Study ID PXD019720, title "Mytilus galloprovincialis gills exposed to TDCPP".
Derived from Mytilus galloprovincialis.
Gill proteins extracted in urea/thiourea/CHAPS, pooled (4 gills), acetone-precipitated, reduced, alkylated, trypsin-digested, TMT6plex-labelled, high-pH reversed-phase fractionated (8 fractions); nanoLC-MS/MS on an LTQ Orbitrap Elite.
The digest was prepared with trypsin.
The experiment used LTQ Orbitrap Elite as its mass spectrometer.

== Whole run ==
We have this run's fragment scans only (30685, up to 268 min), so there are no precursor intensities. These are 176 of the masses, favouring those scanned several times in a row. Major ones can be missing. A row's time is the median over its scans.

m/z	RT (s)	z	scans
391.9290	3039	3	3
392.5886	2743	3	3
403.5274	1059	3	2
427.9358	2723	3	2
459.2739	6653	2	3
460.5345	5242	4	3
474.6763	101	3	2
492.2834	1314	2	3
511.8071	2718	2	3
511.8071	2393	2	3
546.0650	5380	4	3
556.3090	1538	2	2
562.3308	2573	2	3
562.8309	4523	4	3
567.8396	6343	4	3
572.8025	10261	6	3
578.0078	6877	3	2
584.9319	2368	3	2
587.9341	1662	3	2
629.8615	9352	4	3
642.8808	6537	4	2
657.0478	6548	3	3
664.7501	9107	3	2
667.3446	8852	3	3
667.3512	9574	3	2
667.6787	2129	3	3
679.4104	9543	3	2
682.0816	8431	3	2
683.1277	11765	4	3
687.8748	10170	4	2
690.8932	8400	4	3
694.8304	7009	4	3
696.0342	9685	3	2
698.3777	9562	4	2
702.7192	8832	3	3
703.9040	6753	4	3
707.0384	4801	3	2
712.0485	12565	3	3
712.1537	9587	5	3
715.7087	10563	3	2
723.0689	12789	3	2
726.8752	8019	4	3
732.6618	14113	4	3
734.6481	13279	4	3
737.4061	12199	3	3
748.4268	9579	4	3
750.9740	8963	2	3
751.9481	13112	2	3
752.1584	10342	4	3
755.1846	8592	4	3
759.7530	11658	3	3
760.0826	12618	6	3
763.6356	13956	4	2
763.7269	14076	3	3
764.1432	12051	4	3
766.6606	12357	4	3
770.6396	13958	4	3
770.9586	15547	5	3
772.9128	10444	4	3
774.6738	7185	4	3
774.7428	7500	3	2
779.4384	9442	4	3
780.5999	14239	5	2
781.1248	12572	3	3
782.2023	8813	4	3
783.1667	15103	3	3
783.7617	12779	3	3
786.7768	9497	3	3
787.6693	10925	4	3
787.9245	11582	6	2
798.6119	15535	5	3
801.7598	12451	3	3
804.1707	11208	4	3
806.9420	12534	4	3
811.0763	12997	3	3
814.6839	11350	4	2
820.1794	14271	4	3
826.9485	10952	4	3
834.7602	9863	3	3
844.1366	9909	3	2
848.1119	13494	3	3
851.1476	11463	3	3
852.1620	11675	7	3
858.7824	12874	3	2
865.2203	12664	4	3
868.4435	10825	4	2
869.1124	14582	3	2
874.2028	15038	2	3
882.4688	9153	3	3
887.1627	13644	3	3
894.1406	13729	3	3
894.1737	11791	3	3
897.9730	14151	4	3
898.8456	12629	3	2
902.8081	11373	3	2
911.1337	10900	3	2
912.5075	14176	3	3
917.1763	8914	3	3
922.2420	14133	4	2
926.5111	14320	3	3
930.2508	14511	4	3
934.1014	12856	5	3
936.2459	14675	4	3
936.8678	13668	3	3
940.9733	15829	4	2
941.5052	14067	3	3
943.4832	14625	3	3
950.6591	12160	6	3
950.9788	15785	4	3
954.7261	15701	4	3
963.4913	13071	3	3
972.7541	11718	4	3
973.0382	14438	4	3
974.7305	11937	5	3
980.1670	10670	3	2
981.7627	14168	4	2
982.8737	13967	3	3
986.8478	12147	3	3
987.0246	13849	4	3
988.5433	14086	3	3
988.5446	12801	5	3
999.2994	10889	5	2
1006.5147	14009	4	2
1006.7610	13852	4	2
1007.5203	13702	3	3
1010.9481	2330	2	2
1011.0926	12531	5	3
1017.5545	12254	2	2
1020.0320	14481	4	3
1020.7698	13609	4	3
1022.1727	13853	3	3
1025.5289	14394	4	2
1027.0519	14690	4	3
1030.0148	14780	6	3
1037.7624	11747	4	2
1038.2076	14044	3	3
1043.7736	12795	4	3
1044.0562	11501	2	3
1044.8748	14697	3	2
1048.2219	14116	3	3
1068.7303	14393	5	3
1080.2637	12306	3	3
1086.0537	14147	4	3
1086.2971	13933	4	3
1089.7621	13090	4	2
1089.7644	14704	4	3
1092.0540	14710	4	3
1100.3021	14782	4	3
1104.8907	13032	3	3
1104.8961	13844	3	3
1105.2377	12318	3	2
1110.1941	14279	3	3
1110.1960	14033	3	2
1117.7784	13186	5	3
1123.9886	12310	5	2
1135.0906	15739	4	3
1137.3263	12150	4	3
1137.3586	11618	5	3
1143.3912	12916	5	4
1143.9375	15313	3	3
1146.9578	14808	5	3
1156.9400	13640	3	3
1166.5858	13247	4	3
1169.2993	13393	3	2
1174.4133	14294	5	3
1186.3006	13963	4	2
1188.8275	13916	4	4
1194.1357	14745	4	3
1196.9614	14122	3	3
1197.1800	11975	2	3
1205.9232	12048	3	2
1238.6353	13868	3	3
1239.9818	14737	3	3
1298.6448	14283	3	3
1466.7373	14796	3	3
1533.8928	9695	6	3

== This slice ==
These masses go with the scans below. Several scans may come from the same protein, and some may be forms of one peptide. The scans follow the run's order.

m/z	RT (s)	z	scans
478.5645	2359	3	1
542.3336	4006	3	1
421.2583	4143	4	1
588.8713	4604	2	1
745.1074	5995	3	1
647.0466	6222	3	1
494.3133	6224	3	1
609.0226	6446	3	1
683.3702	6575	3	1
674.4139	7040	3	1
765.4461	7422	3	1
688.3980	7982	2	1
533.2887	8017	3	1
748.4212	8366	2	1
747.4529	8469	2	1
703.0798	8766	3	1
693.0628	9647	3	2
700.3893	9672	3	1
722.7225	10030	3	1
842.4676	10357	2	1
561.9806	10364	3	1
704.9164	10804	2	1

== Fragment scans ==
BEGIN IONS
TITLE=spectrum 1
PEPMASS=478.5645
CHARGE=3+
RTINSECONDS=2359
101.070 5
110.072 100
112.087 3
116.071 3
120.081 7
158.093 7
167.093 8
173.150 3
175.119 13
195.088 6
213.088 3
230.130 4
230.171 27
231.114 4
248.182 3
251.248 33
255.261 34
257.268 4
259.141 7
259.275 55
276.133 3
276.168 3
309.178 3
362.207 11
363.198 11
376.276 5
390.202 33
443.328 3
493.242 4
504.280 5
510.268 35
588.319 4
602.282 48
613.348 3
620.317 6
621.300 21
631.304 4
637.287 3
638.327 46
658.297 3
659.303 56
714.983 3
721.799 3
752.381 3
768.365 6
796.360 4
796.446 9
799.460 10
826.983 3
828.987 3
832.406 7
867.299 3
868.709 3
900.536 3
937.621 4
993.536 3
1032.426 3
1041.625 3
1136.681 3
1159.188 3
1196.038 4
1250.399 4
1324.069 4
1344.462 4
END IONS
Best hit: [+229.1629]-C[+57.0215]PDGHQFSTR - almost certain, 99%
From: Fibulin-1 (MGAL_10B031799, A0A8B6GX54)
Ions assigned:
101.07: Imm-Q
110.07: Imm-H
112.09: Imm-R-NH3
120.08: Imm-F
158.09: y1-NH3
167.09: internal GH-CO
175.12: y1
195.09: internal GH
213.09: internal PD
230.17: cleaved tag
259.14: y2-NH3
276.13: internal QF
276.17: y2
362.21: a1
363.20: y3
390.20: b1
493.24: y4-NH3
510.27: y4
602.28: b3
620.32: y5-H2O
621.30: y5-NH3
631.30: a4
638.33: y5
659.30: b4
768.37: a5
796.36: b5
832.41: y7

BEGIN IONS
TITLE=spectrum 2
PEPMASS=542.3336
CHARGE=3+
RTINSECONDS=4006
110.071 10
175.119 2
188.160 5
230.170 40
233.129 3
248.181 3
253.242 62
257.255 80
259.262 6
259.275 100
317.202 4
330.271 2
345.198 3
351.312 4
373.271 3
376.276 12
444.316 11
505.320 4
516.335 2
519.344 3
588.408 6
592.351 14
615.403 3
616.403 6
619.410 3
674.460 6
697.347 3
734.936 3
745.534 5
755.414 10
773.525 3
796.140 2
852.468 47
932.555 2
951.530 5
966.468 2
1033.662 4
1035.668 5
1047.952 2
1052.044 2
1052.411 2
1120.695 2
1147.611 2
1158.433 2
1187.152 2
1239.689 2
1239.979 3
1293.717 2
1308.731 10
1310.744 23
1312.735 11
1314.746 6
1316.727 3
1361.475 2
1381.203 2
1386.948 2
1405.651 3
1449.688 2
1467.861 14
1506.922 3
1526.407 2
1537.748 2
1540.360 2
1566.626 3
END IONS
Best hit: [+229.1629]-SK[+229.1629]VPYSEK[+229.1629] - almost certain, 99%
From: Ubiquitin carboxyl-terminal hydrolase 7 (MGAL_10B065698, A0A8B6CAT0)
Ions assigned:
230.17: cleaved tag
317.20: b1
376.28: y1
505.32: y2
592.35: y3
674.46: b2
745.53: a3
755.41: y4
773.53: b3
852.47: y5
951.53: y6

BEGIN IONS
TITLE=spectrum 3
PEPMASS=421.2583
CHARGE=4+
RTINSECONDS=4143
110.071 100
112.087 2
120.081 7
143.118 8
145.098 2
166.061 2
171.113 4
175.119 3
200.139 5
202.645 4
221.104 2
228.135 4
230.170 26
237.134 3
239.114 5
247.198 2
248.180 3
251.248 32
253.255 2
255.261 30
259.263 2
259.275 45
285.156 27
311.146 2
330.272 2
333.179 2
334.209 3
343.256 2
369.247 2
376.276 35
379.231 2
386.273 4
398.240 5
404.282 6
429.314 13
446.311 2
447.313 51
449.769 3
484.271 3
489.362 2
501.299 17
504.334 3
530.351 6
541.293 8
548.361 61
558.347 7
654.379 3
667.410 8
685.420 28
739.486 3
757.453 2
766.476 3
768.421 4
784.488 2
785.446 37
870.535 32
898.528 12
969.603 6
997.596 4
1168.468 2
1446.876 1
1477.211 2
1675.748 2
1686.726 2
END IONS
Best hit: [+229.1629]-RN[+0.9840]GINLVHTAK[+229.1629] - almost certain, 99%
From: DnaJ homolog subfamily B member 13 (MGAL_10B056970, A0A8B6DBX9)
Ions assigned:
110.07: Imm-H
112.09: Imm-R-NH3
143.12: internal GI-CO
171.11: internal GI
200.14: internal IN-CO
221.10: internal HT-H2O
228.14: internal IN
230.17: cleaved tag
237.13: internal VH
239.11: internal HT
285.16: internal GIN
334.21: y4-H2O++
376.28: y1
386.27: b1
398.24: internal GINL
447.31: y2
449.77: b6++
484.27: b2-NH3
501.30: b2
530.35: y3-H2O
541.29: b3-NH3
548.36: y3
654.38: b4-NH3
667.41: y4-H2O
685.42: y4
757.45: a5
766.48: y5-H2O
768.42: b5-NH3
784.49: y5
785.45: b5
870.54: a6
898.53: b6
969.60: a7
997.60: b7

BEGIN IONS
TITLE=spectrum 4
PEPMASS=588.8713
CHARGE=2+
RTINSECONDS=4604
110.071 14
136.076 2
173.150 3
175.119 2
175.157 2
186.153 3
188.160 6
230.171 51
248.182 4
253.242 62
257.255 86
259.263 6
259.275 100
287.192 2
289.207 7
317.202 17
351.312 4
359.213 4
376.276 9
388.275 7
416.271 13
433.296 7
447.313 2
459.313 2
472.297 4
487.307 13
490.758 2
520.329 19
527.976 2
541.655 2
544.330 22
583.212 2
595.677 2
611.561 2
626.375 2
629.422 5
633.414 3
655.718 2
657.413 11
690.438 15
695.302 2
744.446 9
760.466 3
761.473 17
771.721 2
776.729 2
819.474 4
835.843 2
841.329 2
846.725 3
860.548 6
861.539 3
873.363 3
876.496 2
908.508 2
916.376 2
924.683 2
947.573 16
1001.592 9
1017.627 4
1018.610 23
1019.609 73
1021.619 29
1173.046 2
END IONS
Best hit: [+229.1629]-SVAGISGK[+229.1629] - almost certain, 99%
From: ER lumen protein-retaining receptor (MGAL_10B063165, A0A8B6E1N7)
Ions assigned:
230.17: cleaved tag
289.21: a1
317.20: b1
376.28: y1
388.28: a2
416.27: b2
433.30: y2
459.31: a3
487.31: b3
520.33: y3
544.33: b4
629.42: a5
633.41: y4
657.41: b5
690.44: y5
744.45: b6
761.47: y6
860.55: y7

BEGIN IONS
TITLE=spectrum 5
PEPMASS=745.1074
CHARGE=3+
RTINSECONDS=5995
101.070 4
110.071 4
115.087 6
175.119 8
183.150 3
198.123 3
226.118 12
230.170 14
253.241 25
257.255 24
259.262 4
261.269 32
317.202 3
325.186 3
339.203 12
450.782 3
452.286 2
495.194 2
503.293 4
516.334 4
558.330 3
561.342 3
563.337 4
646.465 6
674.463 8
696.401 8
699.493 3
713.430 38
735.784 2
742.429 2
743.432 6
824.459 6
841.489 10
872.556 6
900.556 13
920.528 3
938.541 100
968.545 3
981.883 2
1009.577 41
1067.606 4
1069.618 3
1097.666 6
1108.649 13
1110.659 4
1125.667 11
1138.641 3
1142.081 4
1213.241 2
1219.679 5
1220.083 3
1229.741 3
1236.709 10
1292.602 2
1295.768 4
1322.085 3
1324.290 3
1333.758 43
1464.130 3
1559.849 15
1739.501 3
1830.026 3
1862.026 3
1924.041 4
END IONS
Best hit: [+229.1629]-SK[+229.1629]PEPQVAPQPLQLSR - almost certain, 99%
From: Centrosome and spindle pole-associated protein 1 (MGAL_10B019542, A0A8B6C2U8)
Ions assigned:
101.07: Imm-Q
175.12: y1
198.12: internal PQ-CO
226.12: internal PQ
230.17: cleaved tag
317.20: b1
325.19: internal PQV
339.20: internal QPL
450.78: b4++
452.29: internal PLQL
503.29: y4
563.34: b6++
646.47: a2
674.46: b2
696.40: y6-NH3
713.43: y6
824.46: y7-NH3
841.49: y7
872.56: a4
900.56: b4
920.53: y8-H2O
938.54: y8
1009.58: y9
1097.67: a6
1108.65: y10
1125.67: b6
1219.68: y11-NH3
1236.71: y11
1295.77: b8
1333.76: y12
1559.85: y14

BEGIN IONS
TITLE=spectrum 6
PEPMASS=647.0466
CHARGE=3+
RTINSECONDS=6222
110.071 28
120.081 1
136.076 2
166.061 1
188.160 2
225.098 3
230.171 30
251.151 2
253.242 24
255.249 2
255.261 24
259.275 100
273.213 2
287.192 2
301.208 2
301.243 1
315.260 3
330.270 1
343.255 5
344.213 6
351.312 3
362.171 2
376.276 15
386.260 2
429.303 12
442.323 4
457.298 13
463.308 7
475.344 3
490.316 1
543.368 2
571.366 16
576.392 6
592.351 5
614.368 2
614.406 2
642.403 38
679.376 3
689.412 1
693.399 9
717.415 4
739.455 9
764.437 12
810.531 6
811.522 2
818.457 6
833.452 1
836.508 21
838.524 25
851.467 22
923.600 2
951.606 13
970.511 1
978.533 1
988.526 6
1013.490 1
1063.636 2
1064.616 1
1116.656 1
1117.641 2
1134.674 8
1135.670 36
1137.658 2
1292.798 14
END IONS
Best hit: [+229.1629]-IVEAPVLHSATESK[+229.1629] - almost certain, 99%
From: Poly [ADP-ribose] polymerase (MGAL_10B032600, A0A8B6CYA7)
Ions assigned:
110.07: Imm-H
230.17: cleaved tag
315.26: a1
343.26: b1
376.28: y1
442.32: b2
463.31: y2
543.37: a3
571.37: b3
592.35: y3
614.41: a4
642.40: b4
693.40: y4
739.46: b5
764.44: y5
810.53: a6
833.45: y6-H2O
838.52: b6
851.47: y6
951.61: b7
970.51: y7-H2O
988.53: y7

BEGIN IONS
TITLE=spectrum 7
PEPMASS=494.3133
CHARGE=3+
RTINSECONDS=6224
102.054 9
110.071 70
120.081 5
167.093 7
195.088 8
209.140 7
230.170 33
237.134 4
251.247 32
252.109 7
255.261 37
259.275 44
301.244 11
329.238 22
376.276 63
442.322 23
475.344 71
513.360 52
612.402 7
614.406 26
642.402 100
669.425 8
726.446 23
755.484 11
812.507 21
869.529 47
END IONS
Best hit: [+229.1629]-VLAEIGGHVK[+229.1629] - almost certain, 99%
From: Poly [ADP-ribose] polymerase (MGAL_10B032600, A0A8B6CYA7)
Ions assigned:
102.05: Imm-E
110.07: Imm-H
167.09: internal GH-CO
195.09: internal GH
209.14: internal HV-CO
230.17: cleaved tag
237.13: internal HV
252.11: internal GGH
301.24: a1
329.24: b1
376.28: y1
442.32: b2
475.34: y2
513.36: b3
612.40: y3
614.41: a4
642.40: b4
669.43: y4
726.45: y5
755.48: b5
812.51: b6
869.53: b7

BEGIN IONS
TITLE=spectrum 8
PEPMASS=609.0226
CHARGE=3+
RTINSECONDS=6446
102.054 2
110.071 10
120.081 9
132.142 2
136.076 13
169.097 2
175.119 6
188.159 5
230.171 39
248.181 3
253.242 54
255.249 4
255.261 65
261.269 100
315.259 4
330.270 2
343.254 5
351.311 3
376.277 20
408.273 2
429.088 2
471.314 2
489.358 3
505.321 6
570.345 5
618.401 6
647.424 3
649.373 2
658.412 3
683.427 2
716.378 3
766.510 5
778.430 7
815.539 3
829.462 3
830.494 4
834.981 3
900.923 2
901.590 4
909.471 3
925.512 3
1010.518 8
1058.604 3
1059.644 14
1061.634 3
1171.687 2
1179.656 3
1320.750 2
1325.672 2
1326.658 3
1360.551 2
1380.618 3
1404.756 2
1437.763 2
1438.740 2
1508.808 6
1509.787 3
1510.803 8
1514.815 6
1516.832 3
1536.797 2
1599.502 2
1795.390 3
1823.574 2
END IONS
Best hit: [+229.1629]-LK[+229.1629]DTMC[+57.0215]LEK[+229.1629] - highly likely, 90%
From: Transporter (MGAL_10B050450, A0A8B6EU58)
Ions assigned:
102.05: Imm-E
230.17: cleaved tag
315.26: a1
343.25: b1
376.28: y1
408.27: b3++
505.32: y2
618.40: y3
716.38: b8-H2O++
778.43: y4
815.54: b3
909.47: y5
1010.52: y6
1320.75: b7

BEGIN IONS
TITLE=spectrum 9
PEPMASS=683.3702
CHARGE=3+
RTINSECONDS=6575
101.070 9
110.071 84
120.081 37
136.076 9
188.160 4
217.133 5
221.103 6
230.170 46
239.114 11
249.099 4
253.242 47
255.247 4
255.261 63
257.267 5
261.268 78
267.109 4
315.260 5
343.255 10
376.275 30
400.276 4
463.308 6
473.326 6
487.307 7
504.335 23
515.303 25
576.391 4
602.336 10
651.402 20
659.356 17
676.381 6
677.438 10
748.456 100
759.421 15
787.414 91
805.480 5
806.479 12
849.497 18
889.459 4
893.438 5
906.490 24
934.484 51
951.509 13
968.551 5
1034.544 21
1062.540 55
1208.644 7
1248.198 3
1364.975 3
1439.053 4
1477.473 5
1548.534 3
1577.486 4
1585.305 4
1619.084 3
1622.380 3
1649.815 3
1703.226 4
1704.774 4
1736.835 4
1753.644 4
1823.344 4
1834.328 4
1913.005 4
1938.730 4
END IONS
Best hit: [+229.1629]-IGDSGQFQHTPFQK[+229.1629] - almost certain, 99%
From: Poly [ADP-ribose] polymerase (MGAL_10B032600, A0A8B6CYA7)
Ions assigned:
101.07: Imm-Q
110.07: Imm-H
120.08: Imm-F
221.10: internal HT-H2O
230.17: cleaved tag
239.11: internal HT
315.26: a1
343.26: b1
376.28: y1
400.28: b2
487.31: a3
504.34: y2
515.30: b3
602.34: b4
651.40: y3
659.36: b5
748.46: y4
759.42: a6
787.41: b6
849.50: y5
906.49: a7
934.48: b7
968.55: y6-H2O
1034.54: a8
1062.54: b8

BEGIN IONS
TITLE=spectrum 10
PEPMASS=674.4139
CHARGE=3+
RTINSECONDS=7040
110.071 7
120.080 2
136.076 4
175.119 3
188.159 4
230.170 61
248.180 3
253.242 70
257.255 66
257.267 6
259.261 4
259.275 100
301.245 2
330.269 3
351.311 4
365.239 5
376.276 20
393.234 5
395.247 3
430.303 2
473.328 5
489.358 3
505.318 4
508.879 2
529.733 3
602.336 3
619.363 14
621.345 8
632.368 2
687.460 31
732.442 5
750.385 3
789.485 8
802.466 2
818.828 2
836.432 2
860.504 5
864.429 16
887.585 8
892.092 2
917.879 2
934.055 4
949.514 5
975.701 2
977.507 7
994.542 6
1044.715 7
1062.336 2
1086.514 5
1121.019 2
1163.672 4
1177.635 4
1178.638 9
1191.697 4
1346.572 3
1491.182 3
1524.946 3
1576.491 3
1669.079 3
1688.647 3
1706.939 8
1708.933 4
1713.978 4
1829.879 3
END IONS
Best hit: [+229.1629]-YIDENIK[+229.1629]PTIK[+229.1629] - almost certain, 99%
From: RING-type E3 ubiquitin transferase (MGAL_10B088891, A0A8B6DWZ1)
Ions assigned:
136.08: Imm-Y
230.17: cleaved tag
365.24: a1
376.28: y1
393.23: b1
489.36: y2
621.35: b3
687.46: y4
750.39: b4
836.43: a5
864.43: b5
949.51: a6
977.51: b6
1044.72: y5

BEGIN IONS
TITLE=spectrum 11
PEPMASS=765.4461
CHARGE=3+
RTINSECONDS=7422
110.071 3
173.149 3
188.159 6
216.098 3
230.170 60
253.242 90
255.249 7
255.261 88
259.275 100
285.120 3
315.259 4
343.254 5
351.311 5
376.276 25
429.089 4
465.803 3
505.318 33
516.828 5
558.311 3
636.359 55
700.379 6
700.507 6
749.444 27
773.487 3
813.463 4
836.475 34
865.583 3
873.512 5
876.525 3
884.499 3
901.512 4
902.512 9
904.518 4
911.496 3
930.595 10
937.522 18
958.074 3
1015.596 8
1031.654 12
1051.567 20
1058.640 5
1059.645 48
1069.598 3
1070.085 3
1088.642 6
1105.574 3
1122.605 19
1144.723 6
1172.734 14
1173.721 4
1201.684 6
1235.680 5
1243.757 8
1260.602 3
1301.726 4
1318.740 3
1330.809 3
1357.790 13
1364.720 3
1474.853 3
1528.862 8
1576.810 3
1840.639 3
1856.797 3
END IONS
Best hit: no reliable match

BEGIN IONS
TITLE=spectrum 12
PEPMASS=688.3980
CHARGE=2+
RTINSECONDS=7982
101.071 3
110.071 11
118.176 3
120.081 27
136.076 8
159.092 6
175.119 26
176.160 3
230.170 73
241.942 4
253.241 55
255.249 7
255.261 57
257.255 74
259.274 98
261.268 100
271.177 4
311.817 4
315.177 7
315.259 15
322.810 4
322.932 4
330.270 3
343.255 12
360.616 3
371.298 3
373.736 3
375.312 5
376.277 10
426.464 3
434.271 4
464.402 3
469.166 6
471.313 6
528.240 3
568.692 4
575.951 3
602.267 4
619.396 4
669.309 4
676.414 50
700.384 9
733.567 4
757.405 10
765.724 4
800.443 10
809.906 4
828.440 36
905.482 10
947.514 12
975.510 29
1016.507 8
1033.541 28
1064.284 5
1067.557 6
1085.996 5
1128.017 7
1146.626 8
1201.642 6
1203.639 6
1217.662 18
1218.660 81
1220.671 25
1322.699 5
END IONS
Best hit: [+229.1629]-IQNDGAFLLR - almost certain, 99%
From: Phosphoinositide phospholipase C (MGAL_10B076916, A0A8B6EKP0)
Ions assigned:
101.07: Imm-Q
120.08: Imm-F
175.12: y1
230.17: cleaved tag
271.18: y2-NH3
315.26: a1
343.26: b1
471.31: b2
619.40: y5
676.41: y6
700.38: b4
757.41: b5
800.44: a6
828.44: b6
905.48: y8
947.51: a7
975.51: b7
1033.54: y9

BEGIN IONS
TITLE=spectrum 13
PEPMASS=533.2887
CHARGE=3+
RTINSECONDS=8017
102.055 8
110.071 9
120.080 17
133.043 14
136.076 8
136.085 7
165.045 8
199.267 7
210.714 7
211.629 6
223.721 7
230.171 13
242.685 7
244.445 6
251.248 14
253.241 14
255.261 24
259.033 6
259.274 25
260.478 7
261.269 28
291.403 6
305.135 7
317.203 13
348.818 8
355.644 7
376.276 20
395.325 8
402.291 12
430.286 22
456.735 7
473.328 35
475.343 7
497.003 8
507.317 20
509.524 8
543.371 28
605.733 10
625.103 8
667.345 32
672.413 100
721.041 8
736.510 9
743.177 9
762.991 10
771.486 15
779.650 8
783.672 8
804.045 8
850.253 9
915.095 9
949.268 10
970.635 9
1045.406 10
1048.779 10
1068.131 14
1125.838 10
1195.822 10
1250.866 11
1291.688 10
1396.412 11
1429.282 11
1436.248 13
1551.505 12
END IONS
Best hit: [+229.1629]-SLLEVC[+57.0215]C[+57.0215]MK[+229.1629] - almost certain, 99%
From: Fibulin-1 (MGAL_10B031799, A0A8B6GX54)
Ions assigned:
102.06: Imm-E
133.04: Imm-C(cam)
230.17: cleaved tag
317.20: b1
376.28: y1
402.29: a2
430.29: b2
507.32: y2
543.37: b3
667.35: y3
672.41: b4
771.49: b5

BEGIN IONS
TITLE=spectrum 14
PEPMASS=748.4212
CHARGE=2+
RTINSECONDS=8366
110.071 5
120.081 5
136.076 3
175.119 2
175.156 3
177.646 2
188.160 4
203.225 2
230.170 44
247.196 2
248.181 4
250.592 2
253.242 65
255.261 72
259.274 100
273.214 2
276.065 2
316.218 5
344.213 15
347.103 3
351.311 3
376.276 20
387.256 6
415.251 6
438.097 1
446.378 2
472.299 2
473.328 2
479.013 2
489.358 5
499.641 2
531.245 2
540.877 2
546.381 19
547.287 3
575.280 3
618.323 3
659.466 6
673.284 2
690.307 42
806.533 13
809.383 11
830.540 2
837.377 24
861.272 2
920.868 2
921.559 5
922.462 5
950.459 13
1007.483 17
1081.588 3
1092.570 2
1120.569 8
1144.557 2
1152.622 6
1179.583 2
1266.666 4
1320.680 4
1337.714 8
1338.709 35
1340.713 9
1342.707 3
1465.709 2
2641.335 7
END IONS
Best hit: [+229.1629]-NAC[+57.0215]DFLGIK[+229.1629] - almost certain, 99%
From: 2-amino-3-carboxymuconate-6-semialdehyde decarboxylase (MGAL_10B011172, A0A8B6CKV7)
Ions assigned:
120.08: Imm-F
230.17: cleaved tag
316.22: a1
344.21: b1
347.10: internal AC[+57.0215]D
376.28: y1
387.26: a2
415.25: b2
489.36: y2
546.38: y3
547.29: a3
575.28: b3
659.47: y4
673.28: b4-NH3
690.31: b4
806.53: y5
809.38: a5
837.38: b5
921.56: y6
922.46: a6
950.46: b6
1007.48: b7
1081.59: y7
1092.57: a8
1120.57: b8
1152.62: y8

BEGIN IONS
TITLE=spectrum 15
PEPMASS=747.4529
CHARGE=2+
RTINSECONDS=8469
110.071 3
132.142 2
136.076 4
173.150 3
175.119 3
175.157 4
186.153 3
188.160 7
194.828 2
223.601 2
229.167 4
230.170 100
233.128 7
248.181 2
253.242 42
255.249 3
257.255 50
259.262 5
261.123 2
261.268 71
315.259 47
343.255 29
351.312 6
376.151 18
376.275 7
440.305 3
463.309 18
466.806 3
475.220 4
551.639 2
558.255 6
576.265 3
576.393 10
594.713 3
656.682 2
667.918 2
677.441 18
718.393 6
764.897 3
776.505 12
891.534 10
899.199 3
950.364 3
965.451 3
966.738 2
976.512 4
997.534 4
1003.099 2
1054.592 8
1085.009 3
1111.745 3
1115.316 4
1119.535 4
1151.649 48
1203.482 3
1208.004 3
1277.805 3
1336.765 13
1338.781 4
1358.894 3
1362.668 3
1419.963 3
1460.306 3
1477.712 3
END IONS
Best hit: [+229.1629]-IPYDVTLSK[+229.1629] - almost certain, 99%
From: Poly [ADP-ribose] polymerase (MGAL_10B032600, A0A8B6CYA7)
Ions assigned:
136.08: Imm-Y
230.17: cleaved tag
315.26: a1
343.26: b1
376.15: internal PYD
376.28: y1
440.31: b2
463.31: y2
475.22: internal PYDV
576.27: internal PYDVT
576.39: y3
677.44: y4
718.39: b4
776.51: y5
891.53: y6
1054.59: y7
1151.65: y8

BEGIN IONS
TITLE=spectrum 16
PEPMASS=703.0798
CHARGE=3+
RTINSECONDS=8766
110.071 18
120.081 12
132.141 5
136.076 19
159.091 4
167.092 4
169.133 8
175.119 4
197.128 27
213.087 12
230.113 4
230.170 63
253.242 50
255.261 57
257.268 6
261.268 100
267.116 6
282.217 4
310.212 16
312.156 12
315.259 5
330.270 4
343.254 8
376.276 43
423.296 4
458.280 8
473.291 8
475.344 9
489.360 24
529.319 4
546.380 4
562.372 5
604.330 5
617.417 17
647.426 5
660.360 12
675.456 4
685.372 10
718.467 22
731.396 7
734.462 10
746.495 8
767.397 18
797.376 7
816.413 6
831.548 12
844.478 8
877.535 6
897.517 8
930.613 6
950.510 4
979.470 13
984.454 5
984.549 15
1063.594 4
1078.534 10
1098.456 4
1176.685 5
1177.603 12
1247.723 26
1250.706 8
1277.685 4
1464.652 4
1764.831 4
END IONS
Best hit: YMDK[+229.1629]PDVVVLTQLK[+229.1629] - almost certain, 99%
From: Endonuclease/exonuclease/phosphatase domain-containing protein (MGAL_10B017030, A0A8B6C964)
Ions assigned:
136.08: Imm-Y
230.17: cleaved tag
267.12: a2
312.16: internal PDV
376.28: y1
489.36: y2
604.33: internal MDK[+229.1629]
617.42: y3
685.37: internal DK[+229.1629]PD
718.47: y4
767.40: b4
831.55: y5
930.61: y6
979.47: b6
1078.53: b7
1177.60: b8

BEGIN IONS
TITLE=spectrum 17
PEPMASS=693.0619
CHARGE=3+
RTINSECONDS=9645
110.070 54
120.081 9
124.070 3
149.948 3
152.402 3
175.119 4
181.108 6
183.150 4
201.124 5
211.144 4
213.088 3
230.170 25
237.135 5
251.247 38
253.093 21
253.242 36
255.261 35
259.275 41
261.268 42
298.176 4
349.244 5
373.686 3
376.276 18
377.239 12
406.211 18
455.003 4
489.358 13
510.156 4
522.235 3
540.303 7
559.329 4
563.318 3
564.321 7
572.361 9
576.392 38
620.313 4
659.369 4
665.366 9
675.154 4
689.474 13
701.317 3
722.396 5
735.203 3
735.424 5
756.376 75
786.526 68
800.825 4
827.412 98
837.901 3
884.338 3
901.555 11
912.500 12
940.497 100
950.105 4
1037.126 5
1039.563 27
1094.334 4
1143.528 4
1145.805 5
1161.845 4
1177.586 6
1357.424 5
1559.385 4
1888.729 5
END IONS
Best hit: [+229.1629]-FYTDALVHDPISLK[+229.1629] - almost certain, 99%
From: 2-amino-3-carboxymuconate-6-semialdehyde decarboxylase (MGAL_10B011172, A0A8B6CKV7)
Ions assigned:
110.07: Imm-H
120.08: Imm-F
183.15: internal PI-CO
201.12: internal IS
211.14: internal PI
213.09: internal DP
230.17: cleaved tag
237.14: internal VH
253.09: internal HD
298.18: internal PIS
349.24: a1
376.28: y1
377.24: b1
489.36: y2
540.30: b2
576.39: y3
689.47: y4
756.38: b4
786.53: y5
827.41: b5
901.56: y6
912.50: a6
940.50: b6
1039.56: b7

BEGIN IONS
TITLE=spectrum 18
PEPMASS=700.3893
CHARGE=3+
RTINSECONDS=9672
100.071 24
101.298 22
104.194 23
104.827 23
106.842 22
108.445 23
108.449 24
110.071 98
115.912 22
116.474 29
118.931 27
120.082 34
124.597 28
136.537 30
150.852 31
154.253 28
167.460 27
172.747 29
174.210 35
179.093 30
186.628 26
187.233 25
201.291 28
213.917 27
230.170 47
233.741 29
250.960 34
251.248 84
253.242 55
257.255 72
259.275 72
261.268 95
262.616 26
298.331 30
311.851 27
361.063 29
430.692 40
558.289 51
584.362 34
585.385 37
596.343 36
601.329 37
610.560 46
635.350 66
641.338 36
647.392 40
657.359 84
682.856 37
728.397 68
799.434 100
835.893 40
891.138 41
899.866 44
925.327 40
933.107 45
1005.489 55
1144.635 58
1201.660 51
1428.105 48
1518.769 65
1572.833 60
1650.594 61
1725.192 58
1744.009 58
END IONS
Best hit: [+229.1629]-C[+57.0215]PAVAAVGPVEALPIYSR - highly likely, 90%
From: Cadherin EGF LAG seven-pass G-type receptor 1 (MGAL_10B058960, A0A8B6F1B6)
Ions assigned:
230.17: cleaved tag
558.29: b3
601.33: y11++
635.35: y5
657.36: b4
728.40: b5
799.43: b6
1144.64: y10
1201.66: y11

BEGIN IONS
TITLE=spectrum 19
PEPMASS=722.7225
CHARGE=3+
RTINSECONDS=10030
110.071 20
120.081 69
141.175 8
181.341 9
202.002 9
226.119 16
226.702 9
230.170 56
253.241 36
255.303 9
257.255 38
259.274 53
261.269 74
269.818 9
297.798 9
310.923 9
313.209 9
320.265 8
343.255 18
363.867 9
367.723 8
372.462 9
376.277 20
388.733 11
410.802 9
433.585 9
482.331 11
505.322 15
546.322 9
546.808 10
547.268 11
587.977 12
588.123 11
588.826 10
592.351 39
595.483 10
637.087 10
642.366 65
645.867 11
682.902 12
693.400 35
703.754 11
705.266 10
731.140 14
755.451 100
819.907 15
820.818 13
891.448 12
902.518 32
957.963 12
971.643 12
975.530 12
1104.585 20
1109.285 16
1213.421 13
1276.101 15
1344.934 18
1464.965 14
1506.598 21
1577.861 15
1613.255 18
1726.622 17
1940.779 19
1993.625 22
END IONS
Best hit: [+229.1629]-IPSDLFAMSGPQTSEK[+229.1629] - almost certain, 99%
From: Fibulin-1 (MGAL_10B031799, A0A8B6GX54)
Ions assigned:
120.08: Imm-F
230.17: cleaved tag
343.26: b1
376.28: y1
505.32: y2
592.35: y3
642.37: b4
693.40: y4
755.45: b5
902.52: b6
975.53: y7

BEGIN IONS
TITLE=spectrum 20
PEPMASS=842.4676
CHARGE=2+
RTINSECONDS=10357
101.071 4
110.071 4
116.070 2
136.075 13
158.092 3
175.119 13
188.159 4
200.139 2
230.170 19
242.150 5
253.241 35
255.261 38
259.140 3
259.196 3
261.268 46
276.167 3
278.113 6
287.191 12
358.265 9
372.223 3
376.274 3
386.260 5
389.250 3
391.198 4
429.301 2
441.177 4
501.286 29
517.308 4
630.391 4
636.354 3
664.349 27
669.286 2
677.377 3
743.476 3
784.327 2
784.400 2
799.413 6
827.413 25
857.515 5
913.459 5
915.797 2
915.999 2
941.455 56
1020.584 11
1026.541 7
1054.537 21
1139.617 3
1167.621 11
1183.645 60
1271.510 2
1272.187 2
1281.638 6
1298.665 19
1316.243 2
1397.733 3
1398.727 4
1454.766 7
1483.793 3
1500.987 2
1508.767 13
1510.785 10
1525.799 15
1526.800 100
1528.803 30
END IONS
Best hit: [+229.1629]-GVDYYNILQLTR - almost certain, 99%
From: DnaJ homolog subfamily B member 13 (MGAL_10B056970, A0A8B6DBX9)
Ions assigned:
101.07: Imm-Q
136.08: Imm-Y
158.09: y1-NH3
175.12: y1
230.17: cleaved tag
242.15: internal LQ
259.14: y2-NH3
259.20: a1
276.17: y2
278.11: internal YN
287.19: b1
358.27: a2
372.22: y3-NH3
386.26: b2
389.25: y3
391.20: internal YNI
441.18: internal YYN
501.29: b3
517.31: y4
630.39: y5
636.35: a4
664.35: b4
743.48: y6
799.41: a5
827.41: b5
857.52: y7
913.46: a6
941.46: b6
1020.58: y8
1026.54: a7
1054.54: b7
1167.62: b8
1183.65: y9
1281.64: y10-NH3
1298.67: y10
1397.73: y11
1398.73: y11 M+1

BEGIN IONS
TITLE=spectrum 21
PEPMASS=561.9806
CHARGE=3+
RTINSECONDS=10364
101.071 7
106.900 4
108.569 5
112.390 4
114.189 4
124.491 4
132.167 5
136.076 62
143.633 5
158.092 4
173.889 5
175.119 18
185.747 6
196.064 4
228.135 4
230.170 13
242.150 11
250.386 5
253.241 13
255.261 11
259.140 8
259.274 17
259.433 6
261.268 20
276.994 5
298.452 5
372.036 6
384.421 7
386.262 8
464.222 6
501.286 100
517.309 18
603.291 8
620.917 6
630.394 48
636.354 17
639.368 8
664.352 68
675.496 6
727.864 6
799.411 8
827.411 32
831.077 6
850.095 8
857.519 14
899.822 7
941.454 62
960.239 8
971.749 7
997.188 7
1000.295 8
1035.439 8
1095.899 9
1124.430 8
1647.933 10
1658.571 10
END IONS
The same neutral mass as scan 20, at another charge and at about the same time. Recurring here: that scan's b3, b4, b5, b6, y1, y4, y5 and y7.
Best hit: [+229.1629]-GVDYYNILQLTR - almost certain, 99%
From: DnaJ homolog subfamily B member 13 (MGAL_10B056970, A0A8B6DBX9)
Ions assigned:
101.07: Imm-Q
136.08: Imm-Y
158.09: y1-NH3
175.12: y1
228.14: internal NI
230.17: cleaved tag
242.15: internal LQ
259.14: y2-NH3
386.26: b2
501.29: b3
517.31: y4
630.39: y5
636.35: a4
664.35: b4
827.41: b5
857.52: y7
941.45: b6

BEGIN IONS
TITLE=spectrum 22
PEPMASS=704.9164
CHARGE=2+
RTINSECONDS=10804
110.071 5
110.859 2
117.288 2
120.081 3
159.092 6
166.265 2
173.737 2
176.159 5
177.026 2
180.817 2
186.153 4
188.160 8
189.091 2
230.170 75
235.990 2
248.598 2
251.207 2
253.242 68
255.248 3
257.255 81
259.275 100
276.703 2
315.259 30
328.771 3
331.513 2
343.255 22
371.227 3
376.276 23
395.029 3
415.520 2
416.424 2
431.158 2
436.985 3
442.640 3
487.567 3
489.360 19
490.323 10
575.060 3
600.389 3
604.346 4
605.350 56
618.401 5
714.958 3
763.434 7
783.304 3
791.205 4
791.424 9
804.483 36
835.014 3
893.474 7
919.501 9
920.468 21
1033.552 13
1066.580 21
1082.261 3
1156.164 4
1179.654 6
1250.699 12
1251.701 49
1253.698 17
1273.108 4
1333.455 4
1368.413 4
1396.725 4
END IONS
Best hit: [+229.1629]-IFDWELK[+229.1629] - almost certain, 99%
From: Fibulin-1 (MGAL_10B031799, A0A8B6GX54)
Ions assigned:
120.08: Imm-F
159.09: Imm-W
230.17: cleaved tag
315.26: a1
343.26: b1
376.28: y1
431.16: internal DWE
489.36: y2
490.32: b2
600.39: y3-H2O
605.35: b3
618.40: y3
763.43: a4
791.42: b4
804.48: y4
919.50: y5
920.47: b5
1033.55: b6
1066.58: y6

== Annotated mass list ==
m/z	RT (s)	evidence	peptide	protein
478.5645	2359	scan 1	[+229.1629]-C[+57.0215]PDGHQFSTR	Fibulin-1 (A0A8B6GX54)
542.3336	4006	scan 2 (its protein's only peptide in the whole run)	[+229.1629]-SK[+229.1629]VPYSEK[+229.1629]	Ubiquitin carboxyl-terminal hydrolase 7 (A0A8B6CAT0) (rests on one peptide)
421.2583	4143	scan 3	[+229.1629]-RN[+0.9840]GINLVHTAK[+229.1629]	DnaJ homolog subfamily B member 13 (A0A8B6DBX9)
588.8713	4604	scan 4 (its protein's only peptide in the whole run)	[+229.1629]-SVAGISGK[+229.1629]	ER lumen protein-retaining receptor (A0A8B6E1N7) (rests on one peptide)
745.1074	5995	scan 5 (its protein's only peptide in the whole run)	[+229.1629]-SK[+229.1629]PEPQVAPQPLQLSR	Centrosome and spindle pole-associated protein 1 (A0A8B6C2U8) (rests on one peptide)
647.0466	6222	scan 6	[+229.1629]-IVEAPVLHSATESK[+229.1629]	Poly [ADP-ribose] polymerase (A0A8B6CYA7)
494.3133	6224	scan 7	[+229.1629]-VLAEIGGHVK[+229.1629]	Poly [ADP-ribose] polymerase (A0A8B6CYA7)
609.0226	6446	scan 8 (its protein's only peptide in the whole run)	[+229.1629]-LK[+229.1629]DTMC[+57.0215]LEK[+229.1629]	Transporter (A0A8B6EU58) (rests on one peptide)
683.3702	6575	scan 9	[+229.1629]-IGDSGQFQHTPFQK[+229.1629]	Poly [ADP-ribose] polymerase (A0A8B6CYA7)
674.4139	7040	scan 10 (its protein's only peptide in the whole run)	[+229.1629]-YIDENIK[+229.1629]PTIK[+229.1629]	RING-type E3 ubiquitin transferase (A0A8B6DWZ1) (rests on one peptide)
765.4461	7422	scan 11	unassigned	-
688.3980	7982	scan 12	[+229.1629]-IQNDGAFLLR	Phosphoinositide phospholipase C (A0A8B6EKP0)
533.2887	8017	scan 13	[+229.1629]-SLLEVC[+57.0215]C[+57.0215]MK[+229.1629]	Fibulin-1 (A0A8B6GX54)
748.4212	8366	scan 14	[+229.1629]-NAC[+57.0215]DFLGIK[+229.1629]	2-amino-3-carboxymuconate-6-semialdehyde decarboxylase (A0A8B6CKV7)
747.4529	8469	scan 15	[+229.1629]-IPYDVTLSK[+229.1629]	Poly [ADP-ribose] polymerase (A0A8B6CYA7)
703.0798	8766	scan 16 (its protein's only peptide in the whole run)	YMDK[+229.1629]PDVVVLTQLK[+229.1629]	Endonuclease/exonuclease/phosphatase domain-containing protein (A0A8B6C964) (rests on one peptide)
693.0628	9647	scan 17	[+229.1629]-FYTDALVHDPISLK[+229.1629]	2-amino-3-carboxymuconate-6-semialdehyde decarboxylase (A0A8B6CKV7)
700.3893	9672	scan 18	[+229.1629]-C[+57.0215]PAVAAVGPVEALPIYSR	Cadherin EGF LAG seven-pass G-type receptor 1 (A0A8B6F1B6)
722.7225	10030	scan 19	[+229.1629]-IPSDLFAMSGPQTSEK[+229.1629]	Fibulin-1 (A0A8B6GX54)
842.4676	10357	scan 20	[+229.1629]-GVDYYNILQLTR	DnaJ homolog subfamily B member 13 (A0A8B6DBX9)
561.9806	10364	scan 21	[+229.1629]-GVDYYNILQLTR	DnaJ homolog subfamily B member 13 (A0A8B6DBX9)
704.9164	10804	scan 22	[+229.1629]-IFDWELK[+229.1629]	Fibulin-1 (A0A8B6GX54)

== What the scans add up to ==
- Scans 1, 13, 19 and 22: 4 peptides of Fibulin-1 (MGAL_10B031799, A0A8B6GX54). These scans cover residues 63-71, 389-398 and 717-739 of its 814 residues.
- Scans 3, 20 and 21: 2 peptides of DnaJ homolog subfamily B member 13 (MGAL_10B056970, A0A8B6DBX9). These scans cover residues 2-13 and 226-236 of its 317 residues.
- Scans 6, 7, 9 and 15: 4 peptides of Poly [ADP-ribose] polymerase (MGAL_10B032600, A0A8B6CYA7). These scans cover residues 704-717, 1502-1510, 1546-1559 and 1666-1675 of its 1988 residues.
- Scans 14 and 17: 2 peptides of 2-amino-3-carboxymuconate-6-semialdehyde decarboxylase (MGAL_10B011172, A0A8B6CKV7). These scans cover residues 262-275 and 322-330 of its 341 residues.